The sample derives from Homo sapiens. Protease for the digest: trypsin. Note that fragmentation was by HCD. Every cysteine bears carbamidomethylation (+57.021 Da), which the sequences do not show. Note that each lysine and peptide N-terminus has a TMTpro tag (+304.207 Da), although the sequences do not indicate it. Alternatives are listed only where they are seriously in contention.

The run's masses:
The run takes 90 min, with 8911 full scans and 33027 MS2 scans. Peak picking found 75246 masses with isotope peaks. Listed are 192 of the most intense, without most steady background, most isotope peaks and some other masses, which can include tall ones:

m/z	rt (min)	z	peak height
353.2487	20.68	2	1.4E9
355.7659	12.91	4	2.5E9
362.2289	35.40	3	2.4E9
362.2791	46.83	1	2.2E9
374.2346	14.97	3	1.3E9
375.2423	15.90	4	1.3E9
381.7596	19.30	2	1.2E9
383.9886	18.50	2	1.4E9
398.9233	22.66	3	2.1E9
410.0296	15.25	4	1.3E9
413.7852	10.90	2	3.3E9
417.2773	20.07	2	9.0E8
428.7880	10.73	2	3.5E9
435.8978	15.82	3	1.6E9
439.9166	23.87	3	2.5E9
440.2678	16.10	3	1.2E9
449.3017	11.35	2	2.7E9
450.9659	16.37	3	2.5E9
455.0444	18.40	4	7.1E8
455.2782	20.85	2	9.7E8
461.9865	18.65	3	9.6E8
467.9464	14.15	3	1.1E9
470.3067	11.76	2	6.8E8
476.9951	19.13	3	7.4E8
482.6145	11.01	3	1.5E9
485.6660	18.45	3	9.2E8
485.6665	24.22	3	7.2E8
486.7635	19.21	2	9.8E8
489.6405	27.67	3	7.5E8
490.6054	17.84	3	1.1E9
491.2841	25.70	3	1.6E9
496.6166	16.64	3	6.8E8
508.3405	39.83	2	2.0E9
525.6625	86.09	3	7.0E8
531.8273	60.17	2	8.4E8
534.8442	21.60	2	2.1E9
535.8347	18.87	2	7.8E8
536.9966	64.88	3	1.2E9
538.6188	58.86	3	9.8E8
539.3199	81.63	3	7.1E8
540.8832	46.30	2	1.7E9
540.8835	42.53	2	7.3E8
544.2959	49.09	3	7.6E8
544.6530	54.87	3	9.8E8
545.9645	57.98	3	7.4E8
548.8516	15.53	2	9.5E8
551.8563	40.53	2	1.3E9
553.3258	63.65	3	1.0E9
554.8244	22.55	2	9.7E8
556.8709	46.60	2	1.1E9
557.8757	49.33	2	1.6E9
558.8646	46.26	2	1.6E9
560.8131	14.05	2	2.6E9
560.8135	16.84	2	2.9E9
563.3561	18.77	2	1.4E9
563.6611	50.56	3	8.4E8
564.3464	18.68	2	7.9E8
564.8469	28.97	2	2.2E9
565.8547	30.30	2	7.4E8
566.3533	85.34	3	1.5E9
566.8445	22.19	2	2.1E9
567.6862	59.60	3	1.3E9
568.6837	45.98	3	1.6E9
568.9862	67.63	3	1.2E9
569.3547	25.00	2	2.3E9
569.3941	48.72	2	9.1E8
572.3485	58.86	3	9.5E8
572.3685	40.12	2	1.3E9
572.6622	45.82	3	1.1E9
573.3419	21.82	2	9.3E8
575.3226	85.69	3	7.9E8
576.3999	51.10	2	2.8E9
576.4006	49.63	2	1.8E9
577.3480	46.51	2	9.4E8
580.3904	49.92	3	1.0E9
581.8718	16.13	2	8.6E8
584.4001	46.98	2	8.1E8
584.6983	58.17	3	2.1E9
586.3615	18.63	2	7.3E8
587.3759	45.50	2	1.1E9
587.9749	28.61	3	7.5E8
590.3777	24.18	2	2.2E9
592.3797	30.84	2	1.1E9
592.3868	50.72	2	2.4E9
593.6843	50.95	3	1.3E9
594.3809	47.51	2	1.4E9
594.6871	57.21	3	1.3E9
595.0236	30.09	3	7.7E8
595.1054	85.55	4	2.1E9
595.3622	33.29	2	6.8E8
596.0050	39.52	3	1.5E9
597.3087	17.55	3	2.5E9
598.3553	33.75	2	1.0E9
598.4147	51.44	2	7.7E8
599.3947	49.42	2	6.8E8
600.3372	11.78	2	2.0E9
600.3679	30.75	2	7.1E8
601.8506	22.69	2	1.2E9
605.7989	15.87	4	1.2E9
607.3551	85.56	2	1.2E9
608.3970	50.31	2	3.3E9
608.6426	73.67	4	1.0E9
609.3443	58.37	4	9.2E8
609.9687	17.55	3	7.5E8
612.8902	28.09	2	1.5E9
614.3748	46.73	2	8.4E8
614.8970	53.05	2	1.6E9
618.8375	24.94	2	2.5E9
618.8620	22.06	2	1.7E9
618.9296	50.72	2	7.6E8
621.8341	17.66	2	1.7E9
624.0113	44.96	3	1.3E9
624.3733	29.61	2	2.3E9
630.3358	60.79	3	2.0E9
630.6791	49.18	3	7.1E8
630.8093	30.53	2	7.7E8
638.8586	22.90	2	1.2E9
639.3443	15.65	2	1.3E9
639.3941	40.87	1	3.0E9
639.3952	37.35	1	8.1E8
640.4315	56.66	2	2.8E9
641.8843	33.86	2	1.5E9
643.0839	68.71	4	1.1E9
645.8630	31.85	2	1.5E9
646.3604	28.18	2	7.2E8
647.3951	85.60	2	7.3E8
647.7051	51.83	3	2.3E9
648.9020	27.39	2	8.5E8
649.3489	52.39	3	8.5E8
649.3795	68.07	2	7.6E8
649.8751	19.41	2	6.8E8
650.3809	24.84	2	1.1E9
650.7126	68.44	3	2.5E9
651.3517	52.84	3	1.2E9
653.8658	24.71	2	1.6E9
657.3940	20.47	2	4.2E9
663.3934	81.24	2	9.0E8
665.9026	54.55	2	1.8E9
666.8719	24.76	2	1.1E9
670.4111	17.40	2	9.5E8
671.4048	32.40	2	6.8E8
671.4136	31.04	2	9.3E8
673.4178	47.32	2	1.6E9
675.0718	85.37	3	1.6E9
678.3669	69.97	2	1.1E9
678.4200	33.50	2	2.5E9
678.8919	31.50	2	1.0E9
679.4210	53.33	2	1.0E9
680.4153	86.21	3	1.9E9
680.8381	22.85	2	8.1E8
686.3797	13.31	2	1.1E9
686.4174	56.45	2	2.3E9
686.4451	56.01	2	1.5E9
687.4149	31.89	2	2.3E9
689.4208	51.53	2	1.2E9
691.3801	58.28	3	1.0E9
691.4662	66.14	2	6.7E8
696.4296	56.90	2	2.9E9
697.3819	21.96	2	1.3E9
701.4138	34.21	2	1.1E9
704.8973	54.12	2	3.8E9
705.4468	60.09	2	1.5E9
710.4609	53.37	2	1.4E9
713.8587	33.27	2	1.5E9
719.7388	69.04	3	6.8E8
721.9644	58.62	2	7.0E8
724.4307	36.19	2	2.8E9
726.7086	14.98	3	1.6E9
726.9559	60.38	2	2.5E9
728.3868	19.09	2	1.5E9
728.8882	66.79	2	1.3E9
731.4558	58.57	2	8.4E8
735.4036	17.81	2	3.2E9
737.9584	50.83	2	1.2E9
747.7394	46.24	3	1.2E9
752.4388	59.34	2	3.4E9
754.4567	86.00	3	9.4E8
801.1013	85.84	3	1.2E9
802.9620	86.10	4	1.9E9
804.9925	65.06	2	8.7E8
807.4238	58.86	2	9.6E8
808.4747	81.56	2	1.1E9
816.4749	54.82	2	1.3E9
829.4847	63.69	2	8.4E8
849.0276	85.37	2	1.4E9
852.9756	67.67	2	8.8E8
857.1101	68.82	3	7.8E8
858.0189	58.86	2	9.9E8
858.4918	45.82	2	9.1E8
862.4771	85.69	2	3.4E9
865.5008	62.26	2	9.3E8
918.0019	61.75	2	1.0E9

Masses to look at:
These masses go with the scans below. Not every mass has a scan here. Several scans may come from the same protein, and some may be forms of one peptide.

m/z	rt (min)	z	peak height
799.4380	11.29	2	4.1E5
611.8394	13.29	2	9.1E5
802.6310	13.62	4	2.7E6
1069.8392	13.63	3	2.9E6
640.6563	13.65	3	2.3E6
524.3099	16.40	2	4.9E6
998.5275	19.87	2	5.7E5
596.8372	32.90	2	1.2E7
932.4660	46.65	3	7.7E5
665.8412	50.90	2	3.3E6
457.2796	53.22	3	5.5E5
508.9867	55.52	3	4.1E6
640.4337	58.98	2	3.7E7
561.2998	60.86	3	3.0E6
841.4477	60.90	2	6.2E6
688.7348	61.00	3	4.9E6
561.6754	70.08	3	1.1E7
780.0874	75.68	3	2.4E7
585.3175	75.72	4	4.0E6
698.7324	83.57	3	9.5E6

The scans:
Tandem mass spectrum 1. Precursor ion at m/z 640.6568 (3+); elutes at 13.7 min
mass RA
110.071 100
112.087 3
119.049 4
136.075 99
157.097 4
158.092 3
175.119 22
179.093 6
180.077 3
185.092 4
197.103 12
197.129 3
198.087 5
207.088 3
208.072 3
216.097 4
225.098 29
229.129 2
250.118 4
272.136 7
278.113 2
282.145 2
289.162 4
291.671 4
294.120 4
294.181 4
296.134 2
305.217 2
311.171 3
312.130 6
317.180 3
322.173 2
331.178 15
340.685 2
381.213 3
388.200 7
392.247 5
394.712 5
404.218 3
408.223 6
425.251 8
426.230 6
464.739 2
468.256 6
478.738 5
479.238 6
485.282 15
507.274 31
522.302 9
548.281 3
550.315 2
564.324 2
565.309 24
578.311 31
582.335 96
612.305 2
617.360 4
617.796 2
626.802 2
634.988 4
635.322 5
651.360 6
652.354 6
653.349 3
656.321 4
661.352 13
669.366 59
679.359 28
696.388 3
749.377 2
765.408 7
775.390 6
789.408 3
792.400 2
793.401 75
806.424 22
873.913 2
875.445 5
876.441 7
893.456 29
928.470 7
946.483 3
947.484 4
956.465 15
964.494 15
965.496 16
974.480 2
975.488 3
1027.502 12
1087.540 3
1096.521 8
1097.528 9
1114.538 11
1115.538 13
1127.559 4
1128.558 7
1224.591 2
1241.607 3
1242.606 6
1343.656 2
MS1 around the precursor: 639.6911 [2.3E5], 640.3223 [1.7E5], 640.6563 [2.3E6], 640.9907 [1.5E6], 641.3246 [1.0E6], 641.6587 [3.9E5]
Ranked matches:
- SDATNYASHSPPVNR, high, 99%
Source protein: AMSH-like protease (STAMBPL1, Q96FJ0)
Fragment matches:
  175.12 y1 +R
  289.16 y2 +N
  485.28 y4 +PV
  582.34 y5 +P
  291.67 y5 2+
  669.37 y6 +S
  806.42 y7 +H
  893.46 y8 +S
  964.49 y9 +A
  1127.56 y10 +Y
  1241.61 y11 +N
  392.25 b1 +S
  507.27 b2 +D
  578.31 b3 +A
  679.36 b4 +T
  793.40 b5 +N
  956.47 b6 +Y
  1027.50 b7 +A
  1114.54 b8 +S
  158.09 y1-NH3
  272.14 y2-NH3
  468.26 y4-NH3
  565.31 y5-NH3
  651.36 y6-H2O
  789.41 y7-NH3
  394.71 y7-H2O 2+
  875.45 y8-H2O
  876.44 y8-NH3
  946.48 y9-H2O
  612.31 y11-H2O 2+
  661.35 b4-H2O
  775.39 b5-H2O
  1096.52 b8-H2O
  550.32 a3
  765.41 a5
  928.47 a6
  157.10 int(SP-CO)
  185.09 int(SP)
  197.10 int(SH-CO)
  197.13 int(PV)
  198.09 int(TN-H2O)
  207.09 int(SH-H2O)
  216.10 int(TN)
  225.10 int(SH)
  250.12 int(NY-CO)
  278.11 int(NY)
  282.15 int(SPP)
  294.12 int(SHS-H2O)
  294.18 int(PPV)
  296.13 int(ASH)
  311.17 int(PVN)
  312.13 int(SHS)
  381.21 int(SPPV)
  408.22 int(PPVN)
  110.07 imm H
  112.09 imm R-NH3
  136.08 imm Y
  305.22 intact tag
  947.48 y9-H2O isotope
  965.50 y9 isotope
  1097.53 b8-H2O isotope
  1115.54 b8 isotope

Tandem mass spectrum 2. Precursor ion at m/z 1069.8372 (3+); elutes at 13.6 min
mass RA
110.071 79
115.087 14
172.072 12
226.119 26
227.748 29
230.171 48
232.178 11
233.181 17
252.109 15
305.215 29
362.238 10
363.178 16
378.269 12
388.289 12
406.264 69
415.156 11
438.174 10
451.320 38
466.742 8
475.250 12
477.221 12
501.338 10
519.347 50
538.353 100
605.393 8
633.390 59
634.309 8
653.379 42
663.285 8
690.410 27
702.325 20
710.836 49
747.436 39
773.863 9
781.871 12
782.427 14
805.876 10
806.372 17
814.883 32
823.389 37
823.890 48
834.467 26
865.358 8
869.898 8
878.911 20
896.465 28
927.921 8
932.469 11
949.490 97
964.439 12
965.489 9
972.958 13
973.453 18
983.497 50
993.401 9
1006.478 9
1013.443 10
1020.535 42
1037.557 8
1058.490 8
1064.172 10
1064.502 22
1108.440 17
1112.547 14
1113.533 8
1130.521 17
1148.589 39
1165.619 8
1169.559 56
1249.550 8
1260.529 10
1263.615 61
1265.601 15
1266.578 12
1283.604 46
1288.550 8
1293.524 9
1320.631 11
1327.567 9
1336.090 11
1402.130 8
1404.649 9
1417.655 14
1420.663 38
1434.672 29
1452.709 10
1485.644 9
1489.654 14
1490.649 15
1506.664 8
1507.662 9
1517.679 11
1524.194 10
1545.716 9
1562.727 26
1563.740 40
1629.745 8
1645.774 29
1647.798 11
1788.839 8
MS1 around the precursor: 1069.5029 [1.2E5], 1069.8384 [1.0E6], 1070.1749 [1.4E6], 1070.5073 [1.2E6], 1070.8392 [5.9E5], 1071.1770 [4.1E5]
Ranked matches:
- TLNGGSDAQDGNQPQHNGESNEDSK, high, 99%
Source protein: PC4 and SFRS1-interacting protein (PSIP1, O75475)
Fragment matches:
  451.32 y1 +K
  538.35 y2 +S
  653.38 y3 +D
  782.43 y4 +E
  896.47 y5 +N
  983.50 y6 +S
  1112.55 y7 +E
  1169.56 y8 +G
  1283.60 y9 +N
  1420.66 y10 +H
  710.84 y10 2+
  1645.77 y12 +PQ
  823.39 y12 2+
  972.96 y15 2+ +GNQ
  406.26 b1 +T
  519.35 b2 +L
  633.39 b3 +N
  690.41 b4 +G
  747.44 b5 +G
  834.47 b6 +S
  949.49 b7 +D
  1020.54 b8 +A
  1148.59 b9 +Q
  1263.62 b10 +D
  1320.63 b11 +G
  1434.67 b12 +N
  1562.73 b13 +Q
  965.49 y6-H2O
  1265.60 y9-H2O
  1266.58 y9-NH3
  702.33 y10-NH3 2+
  814.88 y12-NH3 2+
  878.91 y13-NH3 2+
  964.44 y15-NH3 2+
  1336.09 y23-H2O 2+
  501.34 b2-H2O
  932.47 b7-NH3
  1417.66 b12-NH3
  1545.72 b13-NH3
  378.27 a1
  605.39 a3
  1064.17 precursor-NH3 3+
  172.07 int(NG)
  226.12 int(QP)
  252.11 int(HN)
  363.18 int(PQH)
  415.16 int(QDGN)
  438.17 int(HNGE)
  477.22 int(PQHN)
  663.29 int(PQHNGE)
  110.07 imm H
  305.22 intact tag
  823.89 y12 2+ isotope
  973.45 y15 2+ isotope
  1064.50 precursor-NH3 3+ isotope
  1563.74 b13 isotope

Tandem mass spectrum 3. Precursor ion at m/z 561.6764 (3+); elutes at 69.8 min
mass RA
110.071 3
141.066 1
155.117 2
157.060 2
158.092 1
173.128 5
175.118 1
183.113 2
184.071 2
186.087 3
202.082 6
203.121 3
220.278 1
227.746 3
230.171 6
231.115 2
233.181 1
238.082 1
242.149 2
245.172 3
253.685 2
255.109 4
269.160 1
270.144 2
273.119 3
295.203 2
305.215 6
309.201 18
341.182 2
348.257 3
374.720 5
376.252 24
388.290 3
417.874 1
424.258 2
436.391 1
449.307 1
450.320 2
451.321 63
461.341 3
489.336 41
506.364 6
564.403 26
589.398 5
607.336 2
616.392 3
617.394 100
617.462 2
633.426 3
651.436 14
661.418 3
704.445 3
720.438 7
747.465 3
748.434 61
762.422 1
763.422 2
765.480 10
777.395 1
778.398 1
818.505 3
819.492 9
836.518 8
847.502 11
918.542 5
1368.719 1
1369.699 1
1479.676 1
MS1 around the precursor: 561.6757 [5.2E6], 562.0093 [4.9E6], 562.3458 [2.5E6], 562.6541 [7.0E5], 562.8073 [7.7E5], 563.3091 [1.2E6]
Ranked matches:
- AIQMVANSLK, high, 99%
Source protein: RAC-beta serine/threonine-protein kinase (AKT2, P31751)
Fragment matches:
  451.32 y1 +K
  564.40 y2 +L
  651.44 y3 +S
  765.48 y4 +N
  836.52 y5 +A
  376.25 b1 +A
  489.34 b2 +I
  617.39 b3 +Q
  748.43 b4 +M
  847.50 b5 +V
  918.54 b6 +A
  633.43 y3-H2O
  747.47 y4-H2O
  818.51 y5-H2O
  819.49 y5-NH3
  348.26 a1
  461.34 a2
  589.40 a3
  720.44 a4
  158.09 int(AN-CO)
  184.07 int(NS-H2O)
  186.09 int(AN)
  202.08 int(NS)
  203.12 int(MV-CO)
  231.12 int(MV)
  242.15 int(IQ)
  255.11 int(ANS-H2O)
  273.12 int(ANS)
  305.22 intact tag

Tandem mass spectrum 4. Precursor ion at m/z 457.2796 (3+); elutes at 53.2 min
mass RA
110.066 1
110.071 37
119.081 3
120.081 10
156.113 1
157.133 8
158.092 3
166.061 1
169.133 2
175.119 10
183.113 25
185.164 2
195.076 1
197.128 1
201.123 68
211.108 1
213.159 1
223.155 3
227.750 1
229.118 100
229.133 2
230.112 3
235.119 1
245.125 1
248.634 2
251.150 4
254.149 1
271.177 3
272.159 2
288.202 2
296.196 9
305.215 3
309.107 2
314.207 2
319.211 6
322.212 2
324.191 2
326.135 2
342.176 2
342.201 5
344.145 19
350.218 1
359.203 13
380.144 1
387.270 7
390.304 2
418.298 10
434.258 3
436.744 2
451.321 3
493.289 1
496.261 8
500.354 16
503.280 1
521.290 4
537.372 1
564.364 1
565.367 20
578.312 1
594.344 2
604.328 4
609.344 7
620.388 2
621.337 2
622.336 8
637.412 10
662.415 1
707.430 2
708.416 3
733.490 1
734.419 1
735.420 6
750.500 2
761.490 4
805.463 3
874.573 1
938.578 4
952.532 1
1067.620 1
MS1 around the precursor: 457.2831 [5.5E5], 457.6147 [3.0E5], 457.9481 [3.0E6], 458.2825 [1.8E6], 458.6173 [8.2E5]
Ranked matches:
- LFPVLHPSR, high, 99%
Source protein: L-fucose kinase (FCSK, Q8N0W3)
Fragment matches:
  175.12 y1 +R
  359.20 y3 +PS
  496.26 y4 +H
  248.63 y4 2+
  609.34 y5 +L
  708.42 y6 +V
  805.46 y7 +P
  952.53 y8 +F
  418.30 b1 +L
  565.37 b2 +F
  662.42 b3 +P
  761.49 b4 +V
  874.57 b5 +L
  158.09 y1-NH3
  245.13 y2-NH3
  342.18 y3-NH3
  390.30 a1
  537.37 a2
  733.49 a4
  350.22 int(VLH)
  110.07 imm H
  120.08 imm F
  305.22 intact tag

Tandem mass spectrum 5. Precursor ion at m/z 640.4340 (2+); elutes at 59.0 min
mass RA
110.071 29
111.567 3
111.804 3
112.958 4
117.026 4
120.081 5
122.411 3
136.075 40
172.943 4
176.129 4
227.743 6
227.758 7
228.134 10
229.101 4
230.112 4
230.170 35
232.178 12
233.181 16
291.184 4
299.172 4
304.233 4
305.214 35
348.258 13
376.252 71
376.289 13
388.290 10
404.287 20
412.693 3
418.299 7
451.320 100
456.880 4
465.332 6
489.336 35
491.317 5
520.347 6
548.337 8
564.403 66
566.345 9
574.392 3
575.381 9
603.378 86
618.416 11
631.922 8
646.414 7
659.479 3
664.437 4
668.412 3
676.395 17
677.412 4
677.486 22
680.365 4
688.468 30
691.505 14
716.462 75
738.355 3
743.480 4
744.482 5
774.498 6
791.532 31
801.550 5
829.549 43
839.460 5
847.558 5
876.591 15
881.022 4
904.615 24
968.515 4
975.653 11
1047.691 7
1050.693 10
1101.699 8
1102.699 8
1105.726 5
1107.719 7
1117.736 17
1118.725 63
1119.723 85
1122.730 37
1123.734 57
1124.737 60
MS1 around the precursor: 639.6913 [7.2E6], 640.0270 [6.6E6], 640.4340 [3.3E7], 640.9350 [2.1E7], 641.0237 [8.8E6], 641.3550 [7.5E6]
Ranked matches:
- ALGGLLK, very low, 25%
- ALGGILK, very low, 25%
- AIGGIIK, very low, 25%
- other, very low, 25%
The I/L forms fit the peaks equally well.
Source protein: Myoglobin (MB, P02144) (or a close relative), if the peptide is right
Fragment matches under the best match:
  451.32 y1 +K
  564.40 y2 +L
  677.49 y3 +L
  791.53 y5 +GG
  904.62 y6 +L
  376.25 b1 +A
  489.34 b2 +L
  603.38 b4 +GG
  716.46 b5 +L
  829.55 b6 +L
  659.48 y3-H2O
  774.50 y5-NH3
  348.26 a1
  575.38 a4
  688.47 a5
  801.55 a6
  631.92 precursor-NH3 2+
  228.13 int(LGG)
  305.21 intact tag

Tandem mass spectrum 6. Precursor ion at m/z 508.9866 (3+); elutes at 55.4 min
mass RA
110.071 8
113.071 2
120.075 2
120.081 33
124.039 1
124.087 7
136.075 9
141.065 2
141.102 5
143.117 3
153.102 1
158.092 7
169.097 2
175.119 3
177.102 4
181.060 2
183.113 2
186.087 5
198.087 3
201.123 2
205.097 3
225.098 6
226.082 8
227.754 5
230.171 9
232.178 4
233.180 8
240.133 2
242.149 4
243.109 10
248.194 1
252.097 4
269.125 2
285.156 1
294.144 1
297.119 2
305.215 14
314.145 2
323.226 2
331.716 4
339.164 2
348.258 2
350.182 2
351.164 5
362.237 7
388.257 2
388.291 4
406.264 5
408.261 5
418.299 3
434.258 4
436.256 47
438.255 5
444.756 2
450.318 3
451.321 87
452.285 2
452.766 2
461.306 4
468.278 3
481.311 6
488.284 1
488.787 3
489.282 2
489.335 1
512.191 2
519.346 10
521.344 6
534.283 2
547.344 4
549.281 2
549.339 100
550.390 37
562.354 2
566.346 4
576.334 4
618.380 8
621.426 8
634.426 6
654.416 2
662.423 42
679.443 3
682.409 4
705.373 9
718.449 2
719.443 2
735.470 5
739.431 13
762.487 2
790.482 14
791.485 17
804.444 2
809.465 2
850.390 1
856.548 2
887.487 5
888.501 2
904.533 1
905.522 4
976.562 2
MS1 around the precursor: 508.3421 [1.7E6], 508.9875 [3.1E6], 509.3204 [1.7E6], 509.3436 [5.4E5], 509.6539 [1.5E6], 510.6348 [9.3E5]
Ranked matches:
- MLLQNAVK, high, 99%
Source protein: Sister chromatid cohesion protein DCC1 (DSCC1, Q9BVC3)
Fragment matches:
  451.32 y1 +K
  550.39 y2 +V
  621.43 y3 +A
  735.47 y4 +N
  436.26 b1 +M
  549.34 b2 +L
  662.42 b3 +L
  790.48 b4 +Q
  904.53 b5 +N
  718.45 y4-NH3
  408.26 a1
  521.34 a2
  634.43 a3
  762.49 a4
  158.09 int(NA-CO)
  186.09 int(NA)
  242.15 int(LQ)
  243.11 int(QN)
  285.16 int(NAV)
  314.15 int(QNA)
  305.22 intact tag

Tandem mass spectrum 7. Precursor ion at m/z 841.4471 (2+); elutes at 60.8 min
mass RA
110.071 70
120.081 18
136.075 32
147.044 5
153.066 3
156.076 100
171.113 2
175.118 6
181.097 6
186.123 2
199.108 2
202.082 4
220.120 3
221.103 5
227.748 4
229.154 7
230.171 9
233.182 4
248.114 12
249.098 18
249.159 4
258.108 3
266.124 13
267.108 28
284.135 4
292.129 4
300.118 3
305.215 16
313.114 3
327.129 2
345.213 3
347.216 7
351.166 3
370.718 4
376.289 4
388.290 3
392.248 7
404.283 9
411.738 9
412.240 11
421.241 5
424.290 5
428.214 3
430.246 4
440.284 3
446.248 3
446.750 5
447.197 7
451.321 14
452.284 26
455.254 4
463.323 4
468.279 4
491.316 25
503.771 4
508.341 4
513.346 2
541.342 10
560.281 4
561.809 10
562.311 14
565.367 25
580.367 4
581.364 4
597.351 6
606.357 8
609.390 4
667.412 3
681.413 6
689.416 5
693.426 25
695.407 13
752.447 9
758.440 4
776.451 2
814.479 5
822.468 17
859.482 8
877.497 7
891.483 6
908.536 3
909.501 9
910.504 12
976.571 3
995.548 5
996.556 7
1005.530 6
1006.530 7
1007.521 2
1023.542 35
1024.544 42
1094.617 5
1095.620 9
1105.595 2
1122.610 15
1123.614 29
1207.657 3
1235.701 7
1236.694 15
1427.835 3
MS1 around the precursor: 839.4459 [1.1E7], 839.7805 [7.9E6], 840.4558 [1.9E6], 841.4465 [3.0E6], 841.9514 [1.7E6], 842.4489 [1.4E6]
Ranked matches:
- FLQESNVLYQH, high, 99%
Source protein: Signal transducer and activator of transcription 3 (STAT3, P40763)
Fragment matches:
  156.08 y1 +H
  284.14 y2 +Q
  447.20 y3 +Y
  560.28 y4 +L
  452.28 b1 +F
  565.37 b2 +L
  693.43 b3 +Q
  822.47 b4 +E
  909.50 b5 +S
  1023.54 b6 +N
  1122.61 b7 +V
  1235.70 b8 +L
  266.12 y2-H2O
  267.11 y2-NH3
  891.48 b5-H2O
  1005.53 b6-H2O
  424.29 a1
  995.55 a6
  1094.62 a7
  202.08 int(SN)
  258.11 int(QE)
  292.13 int(YQ)
  110.07 imm H
  120.08 imm F
  136.08 imm Y
  305.22 intact tag
  1006.53 b6-H2O isotope
  1024.54 b6 isotope

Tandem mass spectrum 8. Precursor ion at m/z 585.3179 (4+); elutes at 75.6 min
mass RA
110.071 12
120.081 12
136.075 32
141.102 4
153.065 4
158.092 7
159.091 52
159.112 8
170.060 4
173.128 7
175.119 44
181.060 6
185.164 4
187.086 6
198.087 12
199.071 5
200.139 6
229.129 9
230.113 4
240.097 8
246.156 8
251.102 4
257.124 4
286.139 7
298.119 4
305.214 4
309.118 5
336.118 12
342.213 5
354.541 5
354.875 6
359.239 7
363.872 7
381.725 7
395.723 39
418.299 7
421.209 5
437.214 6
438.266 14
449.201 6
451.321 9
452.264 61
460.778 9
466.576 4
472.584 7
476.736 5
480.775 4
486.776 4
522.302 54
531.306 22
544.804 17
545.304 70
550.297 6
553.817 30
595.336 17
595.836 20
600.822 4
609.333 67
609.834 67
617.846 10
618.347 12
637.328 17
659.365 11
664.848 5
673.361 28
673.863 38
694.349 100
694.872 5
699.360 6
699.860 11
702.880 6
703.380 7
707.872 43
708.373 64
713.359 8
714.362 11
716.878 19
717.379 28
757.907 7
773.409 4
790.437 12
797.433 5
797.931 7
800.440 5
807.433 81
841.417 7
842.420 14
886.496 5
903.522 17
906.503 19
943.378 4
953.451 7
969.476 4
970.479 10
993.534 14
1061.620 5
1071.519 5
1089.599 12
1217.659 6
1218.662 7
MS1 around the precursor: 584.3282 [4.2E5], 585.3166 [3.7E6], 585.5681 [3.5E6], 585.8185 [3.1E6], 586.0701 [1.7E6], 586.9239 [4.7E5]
Ranked matches:
- RAEEIWQQSVIGDYLAR, high, 99%
Source protein: Nucleolar transcription factor 1 (UBTF, P17480)
Fragment matches:
  175.12 y1 +R
  246.16 y2 +A
  359.24 y3 +L
  522.30 y4 +Y
  637.33 y5 +D
  694.35 y6 +G
  807.43 y7 +I
  906.50 y8 +V
  993.53 y9 +S
  790.44 b4
  395.72 b4 2+
  903.52 b5 +I
  452.26 b5 2+
  1089.60 b6 +W
  545.30 b6 2+
  1217.66 b7 +Q
  609.33 b7 2+
  673.36 b8 2+ +Q
  716.88 b9 2+ +S
  158.09 y1-NH3
  229.13 y2-NH3
  342.21 y3-NH3
  773.41 b4-NH3
  886.50 b5-NH3
  600.82 b7-NH3 2+
  664.85 b8-NH3 2+
  707.87 b9-H2O 2+
  257.12 int(QQ)
  286.14 int(IGD)
  336.12 int(GDY)
  449.20 int(IGDY)
  136.08 imm Y
  159.09 imm W
  305.21 intact tag
  609.83 b7 2+ isotope
  673.86 b8 2+ isotope
  708.37 b9-H2O 2+ isotope
  717.38 b9 2+ isotope
  1218.66 b7 isotope

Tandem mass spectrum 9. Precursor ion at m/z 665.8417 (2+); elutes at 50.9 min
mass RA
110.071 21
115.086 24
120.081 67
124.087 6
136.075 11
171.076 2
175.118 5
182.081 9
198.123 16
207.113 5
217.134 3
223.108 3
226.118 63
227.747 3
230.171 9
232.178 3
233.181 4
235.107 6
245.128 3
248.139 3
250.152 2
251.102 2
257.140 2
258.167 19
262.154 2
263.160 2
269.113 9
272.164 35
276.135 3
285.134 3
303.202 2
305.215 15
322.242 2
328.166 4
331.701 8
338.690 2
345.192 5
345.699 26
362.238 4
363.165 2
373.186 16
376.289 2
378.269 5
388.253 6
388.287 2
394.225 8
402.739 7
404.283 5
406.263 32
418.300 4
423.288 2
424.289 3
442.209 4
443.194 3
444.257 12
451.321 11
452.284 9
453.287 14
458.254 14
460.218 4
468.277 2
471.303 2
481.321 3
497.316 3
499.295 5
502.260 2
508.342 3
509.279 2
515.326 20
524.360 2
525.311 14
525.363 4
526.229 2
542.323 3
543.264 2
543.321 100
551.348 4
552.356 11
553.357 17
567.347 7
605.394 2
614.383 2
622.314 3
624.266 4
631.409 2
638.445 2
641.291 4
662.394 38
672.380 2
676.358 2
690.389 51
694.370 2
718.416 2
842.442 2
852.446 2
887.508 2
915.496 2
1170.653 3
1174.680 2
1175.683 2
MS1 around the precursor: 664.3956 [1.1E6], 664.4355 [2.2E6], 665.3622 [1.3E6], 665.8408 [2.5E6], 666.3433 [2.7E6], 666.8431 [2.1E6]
Ranked matches:
- THFPQFSY, high, 99%
Source protein: RAC-beta serine/threonine-protein kinase (AKT2, P31751)
Fragment matches:
  182.08 y1 +Y
  269.11 y2 +S
  641.29 y5 +PQF
  406.26 b1 +T
  543.32 b2 +H
  690.39 b3 +F
  394.23 b4 2+ +P
  915.50 b5 +Q
  458.25 b5 2+
  251.10 y2-H2O
  526.23 y4-H2O
  624.27 y5-NH3
  525.31 b2-H2O
  672.38 b3-H2O
  378.27 a1
  515.33 a2
  662.39 a3
  887.51 a5
  198.12 int(PQ-CO)
  207.11 int(FS-CO)
  217.13 int(FP-CO)
  226.12 int(PQ)
  235.11 int(FS)
  245.13 int(FP)
  248.14 int(QF-CO)
  257.14 int(HF-CO)
  276.14 int(QF)
  285.13 int(HF)
  363.17 int(QFS)
  373.19 int(FPQ)
  460.22 int(PQFS)
  110.07 imm H
  120.08 imm F
  136.08 imm Y
  305.22 intact tag

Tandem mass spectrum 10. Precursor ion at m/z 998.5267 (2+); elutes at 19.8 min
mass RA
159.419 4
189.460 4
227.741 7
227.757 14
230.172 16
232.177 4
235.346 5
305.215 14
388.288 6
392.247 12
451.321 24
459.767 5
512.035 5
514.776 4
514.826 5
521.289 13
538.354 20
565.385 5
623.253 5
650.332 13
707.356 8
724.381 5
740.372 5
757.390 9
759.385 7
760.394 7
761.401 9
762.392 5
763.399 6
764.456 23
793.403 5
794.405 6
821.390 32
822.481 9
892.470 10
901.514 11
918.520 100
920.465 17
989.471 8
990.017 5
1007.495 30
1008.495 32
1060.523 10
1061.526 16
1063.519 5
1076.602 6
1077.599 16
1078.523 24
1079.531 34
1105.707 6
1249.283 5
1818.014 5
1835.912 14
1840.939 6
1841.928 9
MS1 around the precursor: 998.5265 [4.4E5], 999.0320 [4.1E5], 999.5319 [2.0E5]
Ranked matches:
- SEEGNVSAPGPESK, high, 99%
Source protein: Histone-lysine N-methyltransferase 2A (KMT2A, Q03164)
Fragment matches:
  451.32 y1 +K
  538.35 y2 +S
  764.46 y4 +PE
  918.52 y6 +PG
  1076.60 y8 +SA
  392.25 b1 +S
  521.29 b2 +E
  650.33 b3 +E
  707.36 b4 +G
  821.39 b5 +N
  920.47 b6 +V
  1007.50 b7 +S
  1078.52 b8 +A
  794.41 y13-NH3 2+
  989.47 b7-H2O
  1060.52 b8-H2O
  793.40 a5
  892.47 a6
  990.02 precursor-NH3 2+
  305.22 intact tag
  1008.50 b7 isotope

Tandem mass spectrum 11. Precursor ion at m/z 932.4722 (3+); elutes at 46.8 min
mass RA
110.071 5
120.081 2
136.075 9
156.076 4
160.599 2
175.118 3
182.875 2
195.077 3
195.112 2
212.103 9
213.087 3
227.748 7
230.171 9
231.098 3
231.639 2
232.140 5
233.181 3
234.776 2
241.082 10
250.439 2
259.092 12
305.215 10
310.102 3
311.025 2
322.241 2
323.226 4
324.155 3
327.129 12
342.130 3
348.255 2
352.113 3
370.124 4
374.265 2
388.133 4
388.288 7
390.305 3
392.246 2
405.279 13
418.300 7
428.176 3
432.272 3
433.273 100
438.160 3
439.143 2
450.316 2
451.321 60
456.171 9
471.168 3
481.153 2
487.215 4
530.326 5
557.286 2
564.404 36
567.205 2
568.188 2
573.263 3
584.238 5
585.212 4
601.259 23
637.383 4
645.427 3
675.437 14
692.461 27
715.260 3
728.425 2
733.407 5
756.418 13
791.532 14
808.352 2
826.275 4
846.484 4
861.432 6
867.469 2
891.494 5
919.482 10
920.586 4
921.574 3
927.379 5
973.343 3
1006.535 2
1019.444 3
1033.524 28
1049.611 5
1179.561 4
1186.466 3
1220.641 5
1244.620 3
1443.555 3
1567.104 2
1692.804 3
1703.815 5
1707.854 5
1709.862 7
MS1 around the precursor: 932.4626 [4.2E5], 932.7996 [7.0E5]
Ranked matches:
- QPPEYNPNDEEEEEVQLK, high, 99%
Source protein: Histone-lysine N-methyltransferase 2A (KMT2A, Q03164)
Fragment matches:
  451.32 y1 +K
  564.40 y2 +L
  692.46 y3 +Q
  791.53 y4 +V
  920.59 y5 +E
  1049.61 y6 +E
  433.27 b1 +Q
  530.33 b2 +P
  756.42 b4 +PE
  919.48 b5 +Y
  1033.52 b6 +N
  1244.62 b8 +PN
  675.44 y3-NH3
  405.28 a1
  728.43 a4
  891.49 a5
  195.11 int(PP)
  212.10 int(NP)
  231.10 int(EE-CO)
  241.08 int(EE-H2O)
  259.09 int(EE)
  324.16 int(PPE)
  327.13 int(PND)
  370.12 int(EEE-H2O)
  388.13 int(EEE)
  456.17 int(PNDE)
  487.22 int(PPEY)
  585.21 int(PNDEE)
  601.26 int(PPEYN)
  136.08 imm Y
  305.22 intact tag

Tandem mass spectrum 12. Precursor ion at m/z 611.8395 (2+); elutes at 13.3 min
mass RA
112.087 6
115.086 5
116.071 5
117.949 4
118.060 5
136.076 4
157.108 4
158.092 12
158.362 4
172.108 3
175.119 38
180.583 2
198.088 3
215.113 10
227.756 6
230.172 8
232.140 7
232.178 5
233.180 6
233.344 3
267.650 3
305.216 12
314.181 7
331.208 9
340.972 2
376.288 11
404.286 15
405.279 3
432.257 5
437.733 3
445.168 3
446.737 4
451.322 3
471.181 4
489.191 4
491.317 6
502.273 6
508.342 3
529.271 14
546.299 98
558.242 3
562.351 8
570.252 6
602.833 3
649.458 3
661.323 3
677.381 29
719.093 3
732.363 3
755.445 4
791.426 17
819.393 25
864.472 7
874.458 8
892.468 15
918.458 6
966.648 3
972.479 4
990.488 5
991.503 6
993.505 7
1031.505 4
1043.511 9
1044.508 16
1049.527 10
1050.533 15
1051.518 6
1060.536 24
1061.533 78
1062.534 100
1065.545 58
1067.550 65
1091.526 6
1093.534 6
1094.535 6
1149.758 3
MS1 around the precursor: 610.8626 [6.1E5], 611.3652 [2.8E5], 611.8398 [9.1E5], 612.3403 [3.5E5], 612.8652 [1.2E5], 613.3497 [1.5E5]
Ranked matches:
- VSADNTVGR, high, 99%
Source protein: Eukaryotic translation initiation factor 3 subunit F (EIF3F, O00303)
Fragment matches:
  175.12 y1 +R
  232.14 y2 +G
  331.21 y3 +V
  432.26 y4 +T
  546.30 y5 +N
  661.32 y6 +D
  732.36 y7 +A
  819.39 y8 +S
  404.29 b1 +V
  491.32 b2 +S
  562.35 b3 +A
  677.38 b4 +D
  791.43 b5 +N
  892.47 b6 +T
  157.11 y1-H2O
  158.09 y1-NH3
  215.11 y2-NH3
  314.18 y3-NH3
  529.27 y5-NH3
  874.46 b6-H2O
  376.29 a1
  864.47 a6
  602.83 precursor-H2O 2+
  112.09 imm R-NH3
  305.22 intact tag

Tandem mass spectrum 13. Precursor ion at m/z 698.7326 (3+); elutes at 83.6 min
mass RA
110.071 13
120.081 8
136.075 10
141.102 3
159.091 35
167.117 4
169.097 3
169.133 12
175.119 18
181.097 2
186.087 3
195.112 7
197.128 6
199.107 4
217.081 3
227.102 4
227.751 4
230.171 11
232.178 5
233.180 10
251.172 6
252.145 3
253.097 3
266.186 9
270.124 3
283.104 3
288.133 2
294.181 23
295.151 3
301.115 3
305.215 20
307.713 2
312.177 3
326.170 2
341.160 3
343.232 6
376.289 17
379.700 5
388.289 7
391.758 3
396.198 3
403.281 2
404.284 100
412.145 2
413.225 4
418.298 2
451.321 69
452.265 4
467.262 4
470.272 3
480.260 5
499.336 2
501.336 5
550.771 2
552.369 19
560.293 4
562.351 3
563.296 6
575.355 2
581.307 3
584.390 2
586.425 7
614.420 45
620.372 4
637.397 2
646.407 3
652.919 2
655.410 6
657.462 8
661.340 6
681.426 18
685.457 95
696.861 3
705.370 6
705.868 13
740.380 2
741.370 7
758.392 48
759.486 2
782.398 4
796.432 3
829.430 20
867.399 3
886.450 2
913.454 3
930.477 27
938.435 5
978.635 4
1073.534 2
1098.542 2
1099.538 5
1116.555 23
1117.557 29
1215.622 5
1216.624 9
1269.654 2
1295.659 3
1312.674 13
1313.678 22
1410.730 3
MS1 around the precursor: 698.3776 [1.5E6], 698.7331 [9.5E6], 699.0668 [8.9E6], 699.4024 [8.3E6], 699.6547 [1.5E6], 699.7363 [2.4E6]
Ranked matches:
- VPLAPPVWTAPTFTHR, high, 99%
Source protein: TATA box-binding protein-associated factor RNA polymerase I subunit C (TAF1C, Q15572)
Fragment matches:
  175.12 y1 +R
  312.18 y2 +H
  413.23 y3 +T
  560.29 y4 +F
  661.34 y5 +T
  758.39 y6 +P
  379.70 y6 2+
  829.43 y7 +A
  930.48 y8 +T
  1116.56 y9 +W
  1215.62 y10 +V
  1312.67 y11 +P
  705.37 y12 2+ +P
  404.28 b1 +V
  501.34 b2 +P
  614.42 b3 +L
  685.46 b4 +A
  978.64 b7 +PPV
  295.15 y2-NH3
  396.20 y3-NH3
  740.38 y6-H2O
  741.37 y6-NH3
  913.45 y8-NH3
  1098.54 y9-H2O
  1099.54 y9-NH3
  1295.66 y11-NH3
  696.86 y12-NH3 2+
  376.29 a1
  586.43 a3
  657.46 a4
  141.10 int(AP-CO)
  167.12 int(PP-CO)
  169.10 int(AP)
  169.13 int(PV-CO)
  181.10 int(PT-H2O)
  195.11 int(PP)
  197.13 int(PV)
  199.11 int(PT)
  270.12 int(WT-H2O)
  288.13 int(WT)
  294.18 int(PPV)
  480.26 int(PPVW)
  575.36 int(PLAPPV)
  581.31 int(PPVWT)
  110.07 imm H
  120.08 imm F
  159.09 imm W
  305.22 intact tag
  1117.56 y9 isotope

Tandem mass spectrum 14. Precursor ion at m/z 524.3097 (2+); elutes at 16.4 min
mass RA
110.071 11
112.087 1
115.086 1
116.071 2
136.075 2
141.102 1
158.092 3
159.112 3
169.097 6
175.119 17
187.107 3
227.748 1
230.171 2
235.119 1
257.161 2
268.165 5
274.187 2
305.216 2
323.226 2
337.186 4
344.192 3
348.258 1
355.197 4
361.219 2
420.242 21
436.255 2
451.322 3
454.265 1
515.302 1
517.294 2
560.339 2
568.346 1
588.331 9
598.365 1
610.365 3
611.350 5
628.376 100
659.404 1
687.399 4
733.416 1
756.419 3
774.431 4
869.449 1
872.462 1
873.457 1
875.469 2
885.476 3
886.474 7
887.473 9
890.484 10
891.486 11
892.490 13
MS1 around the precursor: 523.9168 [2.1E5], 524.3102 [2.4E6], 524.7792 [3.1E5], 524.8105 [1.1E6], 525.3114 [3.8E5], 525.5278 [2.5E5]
Ranked matches:
- DPAVSVR, high, 99%
Source protein: Condensin-2 complex subunit D3 (NCAPD3, P42695)
Fragment matches:
  175.12 y1 +R
  274.19 y2 +V
  361.22 y3 +S
  628.38 y6 +PAV
  420.24 b1 +D
  517.29 b2 +P
  588.33 b3 +A
  687.40 b4 +V
  774.43 b5 +S
  158.09 y1-NH3
  257.16 y2-NH3
  344.19 y3-NH3
  610.37 y6-H2O
  611.35 y6-NH3
  756.42 b5-H2O
  560.34 a3
  659.40 a4
  515.30 precursor-H2O 2+
  141.10 int(PA-CO)
  159.11 int(VS-CO)
  169.10 int(PA)
  187.11 int(VS)
  268.17 int(PAV)
  355.20 int(PAVS)
  454.27 int(PAVSV)
  112.09 imm R-NH3
  305.22 intact tag

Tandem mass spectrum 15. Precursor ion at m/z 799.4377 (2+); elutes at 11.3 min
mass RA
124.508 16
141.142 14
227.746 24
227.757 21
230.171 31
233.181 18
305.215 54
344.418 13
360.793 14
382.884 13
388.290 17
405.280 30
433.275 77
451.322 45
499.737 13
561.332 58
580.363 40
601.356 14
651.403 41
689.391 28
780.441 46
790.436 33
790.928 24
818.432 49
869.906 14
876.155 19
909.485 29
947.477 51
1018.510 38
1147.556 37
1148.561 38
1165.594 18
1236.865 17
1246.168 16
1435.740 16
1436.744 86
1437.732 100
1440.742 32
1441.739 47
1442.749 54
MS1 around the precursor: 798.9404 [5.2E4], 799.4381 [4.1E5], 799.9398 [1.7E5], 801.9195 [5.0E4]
Ranked matches:
- QQQEEAEK, high, 99%
Source protein: Myeloid differentiation primary response protein MyD88 (MYD88, Q99836)
Fragment matches:
  451.32 y1 +K
  580.36 y2 +E
  651.40 y3 +A
  780.44 y4 +E
  909.49 y5 +E
  1165.59 y7 +QQ
  433.28 b1 +Q
  561.33 b2 +Q
  689.39 b3 +Q
  818.43 b4 +E
  947.48 b5 +E
  1018.51 b6 +A
  1147.56 b7 +E
  405.28 a1
  790.44 precursor-H2O 2+
  790.93 precursor-NH3 2+
  305.22 intact tag
  1148.56 b7 isotope

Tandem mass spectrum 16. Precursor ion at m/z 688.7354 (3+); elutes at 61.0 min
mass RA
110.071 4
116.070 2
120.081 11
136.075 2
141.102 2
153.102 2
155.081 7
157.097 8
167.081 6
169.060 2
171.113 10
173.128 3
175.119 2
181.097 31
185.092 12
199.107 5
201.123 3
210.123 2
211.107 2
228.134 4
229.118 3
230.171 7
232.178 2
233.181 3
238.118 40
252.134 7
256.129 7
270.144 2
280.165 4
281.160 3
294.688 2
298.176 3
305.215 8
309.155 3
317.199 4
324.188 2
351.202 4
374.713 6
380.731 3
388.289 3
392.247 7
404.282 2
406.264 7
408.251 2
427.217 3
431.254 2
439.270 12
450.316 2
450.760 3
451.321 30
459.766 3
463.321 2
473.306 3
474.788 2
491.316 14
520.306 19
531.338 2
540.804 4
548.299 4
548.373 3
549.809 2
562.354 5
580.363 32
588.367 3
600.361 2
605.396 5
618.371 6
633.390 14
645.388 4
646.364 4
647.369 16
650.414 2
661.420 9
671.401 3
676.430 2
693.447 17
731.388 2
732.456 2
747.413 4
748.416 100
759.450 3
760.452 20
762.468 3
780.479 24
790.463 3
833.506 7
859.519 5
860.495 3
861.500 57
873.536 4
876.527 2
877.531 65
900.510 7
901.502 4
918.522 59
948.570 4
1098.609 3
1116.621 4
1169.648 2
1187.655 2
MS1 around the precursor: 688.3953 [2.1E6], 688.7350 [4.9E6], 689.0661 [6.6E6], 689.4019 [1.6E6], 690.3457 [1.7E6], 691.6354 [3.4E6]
Ranked matches:
- TNLDLGPTAPSLEK, high, 99%
Source protein: Histone-lysine N-methyltransferase 2A (KMT2A, Q03164)
Fragment matches:
  451.32 y1 +K
  580.36 y2 +E
  693.45 y3 +L
  780.48 y4 +S
  877.53 y5 +P
  439.27 y5 2+
  948.57 y6 +A
  474.79 y6 2+
  406.26 b1 +T
  520.31 b2 +N
  633.39 b3 +L
  748.42 b4 +D
  861.50 b5 +L
  918.52 b6 +G
  1116.62 b8 +PT
  1187.66 b9 +A
  562.35 y2-H2O
  762.47 y4-H2O
  859.52 y5-H2O
  731.39 b4-NH3
  900.51 b6-H2O
  901.50 b6-NH3
  1098.61 b8-H2O
  1169.65 b9-H2O
  605.40 a3
  833.51 a5
  155.08 int(GP)
  157.10 int(PS-CO)
  167.08 int(PS-H2O)
  171.11 int(LG)
  173.13 int(SL-CO)
  181.10 int(PT-H2O)
  185.09 int(PS)
  199.11 int(PT)
  201.12 int(SL)
  228.13 int(NL)
  229.12 int(LD)
  238.12 int(GPT-H2O)
  252.13 int(PTA-H2O)
  256.13 int(GPT)
  270.14 int(PTA)
  280.17 int(PSL-H2O)
  298.18 int(PSL)
  427.22 int(PSLE)
  305.22 intact tag

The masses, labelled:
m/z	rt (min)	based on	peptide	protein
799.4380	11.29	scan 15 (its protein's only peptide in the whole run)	QQQEEAEK	MYD88 (rests on one peptide)
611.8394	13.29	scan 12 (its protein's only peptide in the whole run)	VSADNTVGR	EIF3F (rests on one peptide)
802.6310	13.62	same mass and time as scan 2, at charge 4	TLNGGSDAQDGNQPQHNGESNEDSK	PSIP1
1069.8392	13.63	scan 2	TLNGGSDAQDGNQPQHNGESNEDSK	PSIP1
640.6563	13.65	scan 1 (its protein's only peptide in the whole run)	SDATNYASHSPPVNR	STAMBPL1 (rests on one peptide)
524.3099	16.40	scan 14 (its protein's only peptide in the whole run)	DPAVSVR	NCAPD3 (rests on one peptide)
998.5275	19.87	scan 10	SEEGNVSAPGPESK	KMT2A
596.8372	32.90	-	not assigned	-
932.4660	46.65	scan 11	QPPEYNPNDEEEEEVQLK	KMT2A
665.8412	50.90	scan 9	THFPQFSY	AKT2
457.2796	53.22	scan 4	LFPVLHPSR	FCSK
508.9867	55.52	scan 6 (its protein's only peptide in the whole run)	MLLQNAVK	DSCC1 (rests on one peptide)
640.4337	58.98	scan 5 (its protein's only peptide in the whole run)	ALGGLLK (only a guess)	MB (or a close relative), if the peptide is right (rests on one peptide)
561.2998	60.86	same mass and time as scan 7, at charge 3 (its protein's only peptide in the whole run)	FLQESNVLYQH	STAT3 (rests on one peptide)
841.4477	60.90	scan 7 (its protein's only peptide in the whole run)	FLQESNVLYQH	STAT3 (rests on one peptide)
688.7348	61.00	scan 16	TNLDLGPTAPSLEK	KMT2A
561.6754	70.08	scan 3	AIQMVANSLK	AKT2
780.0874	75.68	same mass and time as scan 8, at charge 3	RAEEIWQQSVIGDYLAR	UBTF
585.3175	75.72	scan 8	RAEEIWQQSVIGDYLAR	UBTF
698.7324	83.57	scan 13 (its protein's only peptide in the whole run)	VPLAPPVWTAPTFTHR	TAF1C (rests on one peptide)

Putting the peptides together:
- Scans 3 and 9: 2 peptides of RAC-beta serine/threonine-protein kinase (AKT2, P31751). These scans cover residues 102-111 and 468-475 of its 481 residues.
- Scans 10, 11 and 16: 3 peptides of Histone-lysine N-methyltransferase 2A (KMT2A, Q03164). These scans cover residues 972-985, 1271-1284 and 3787-3804 of its 3969 residues.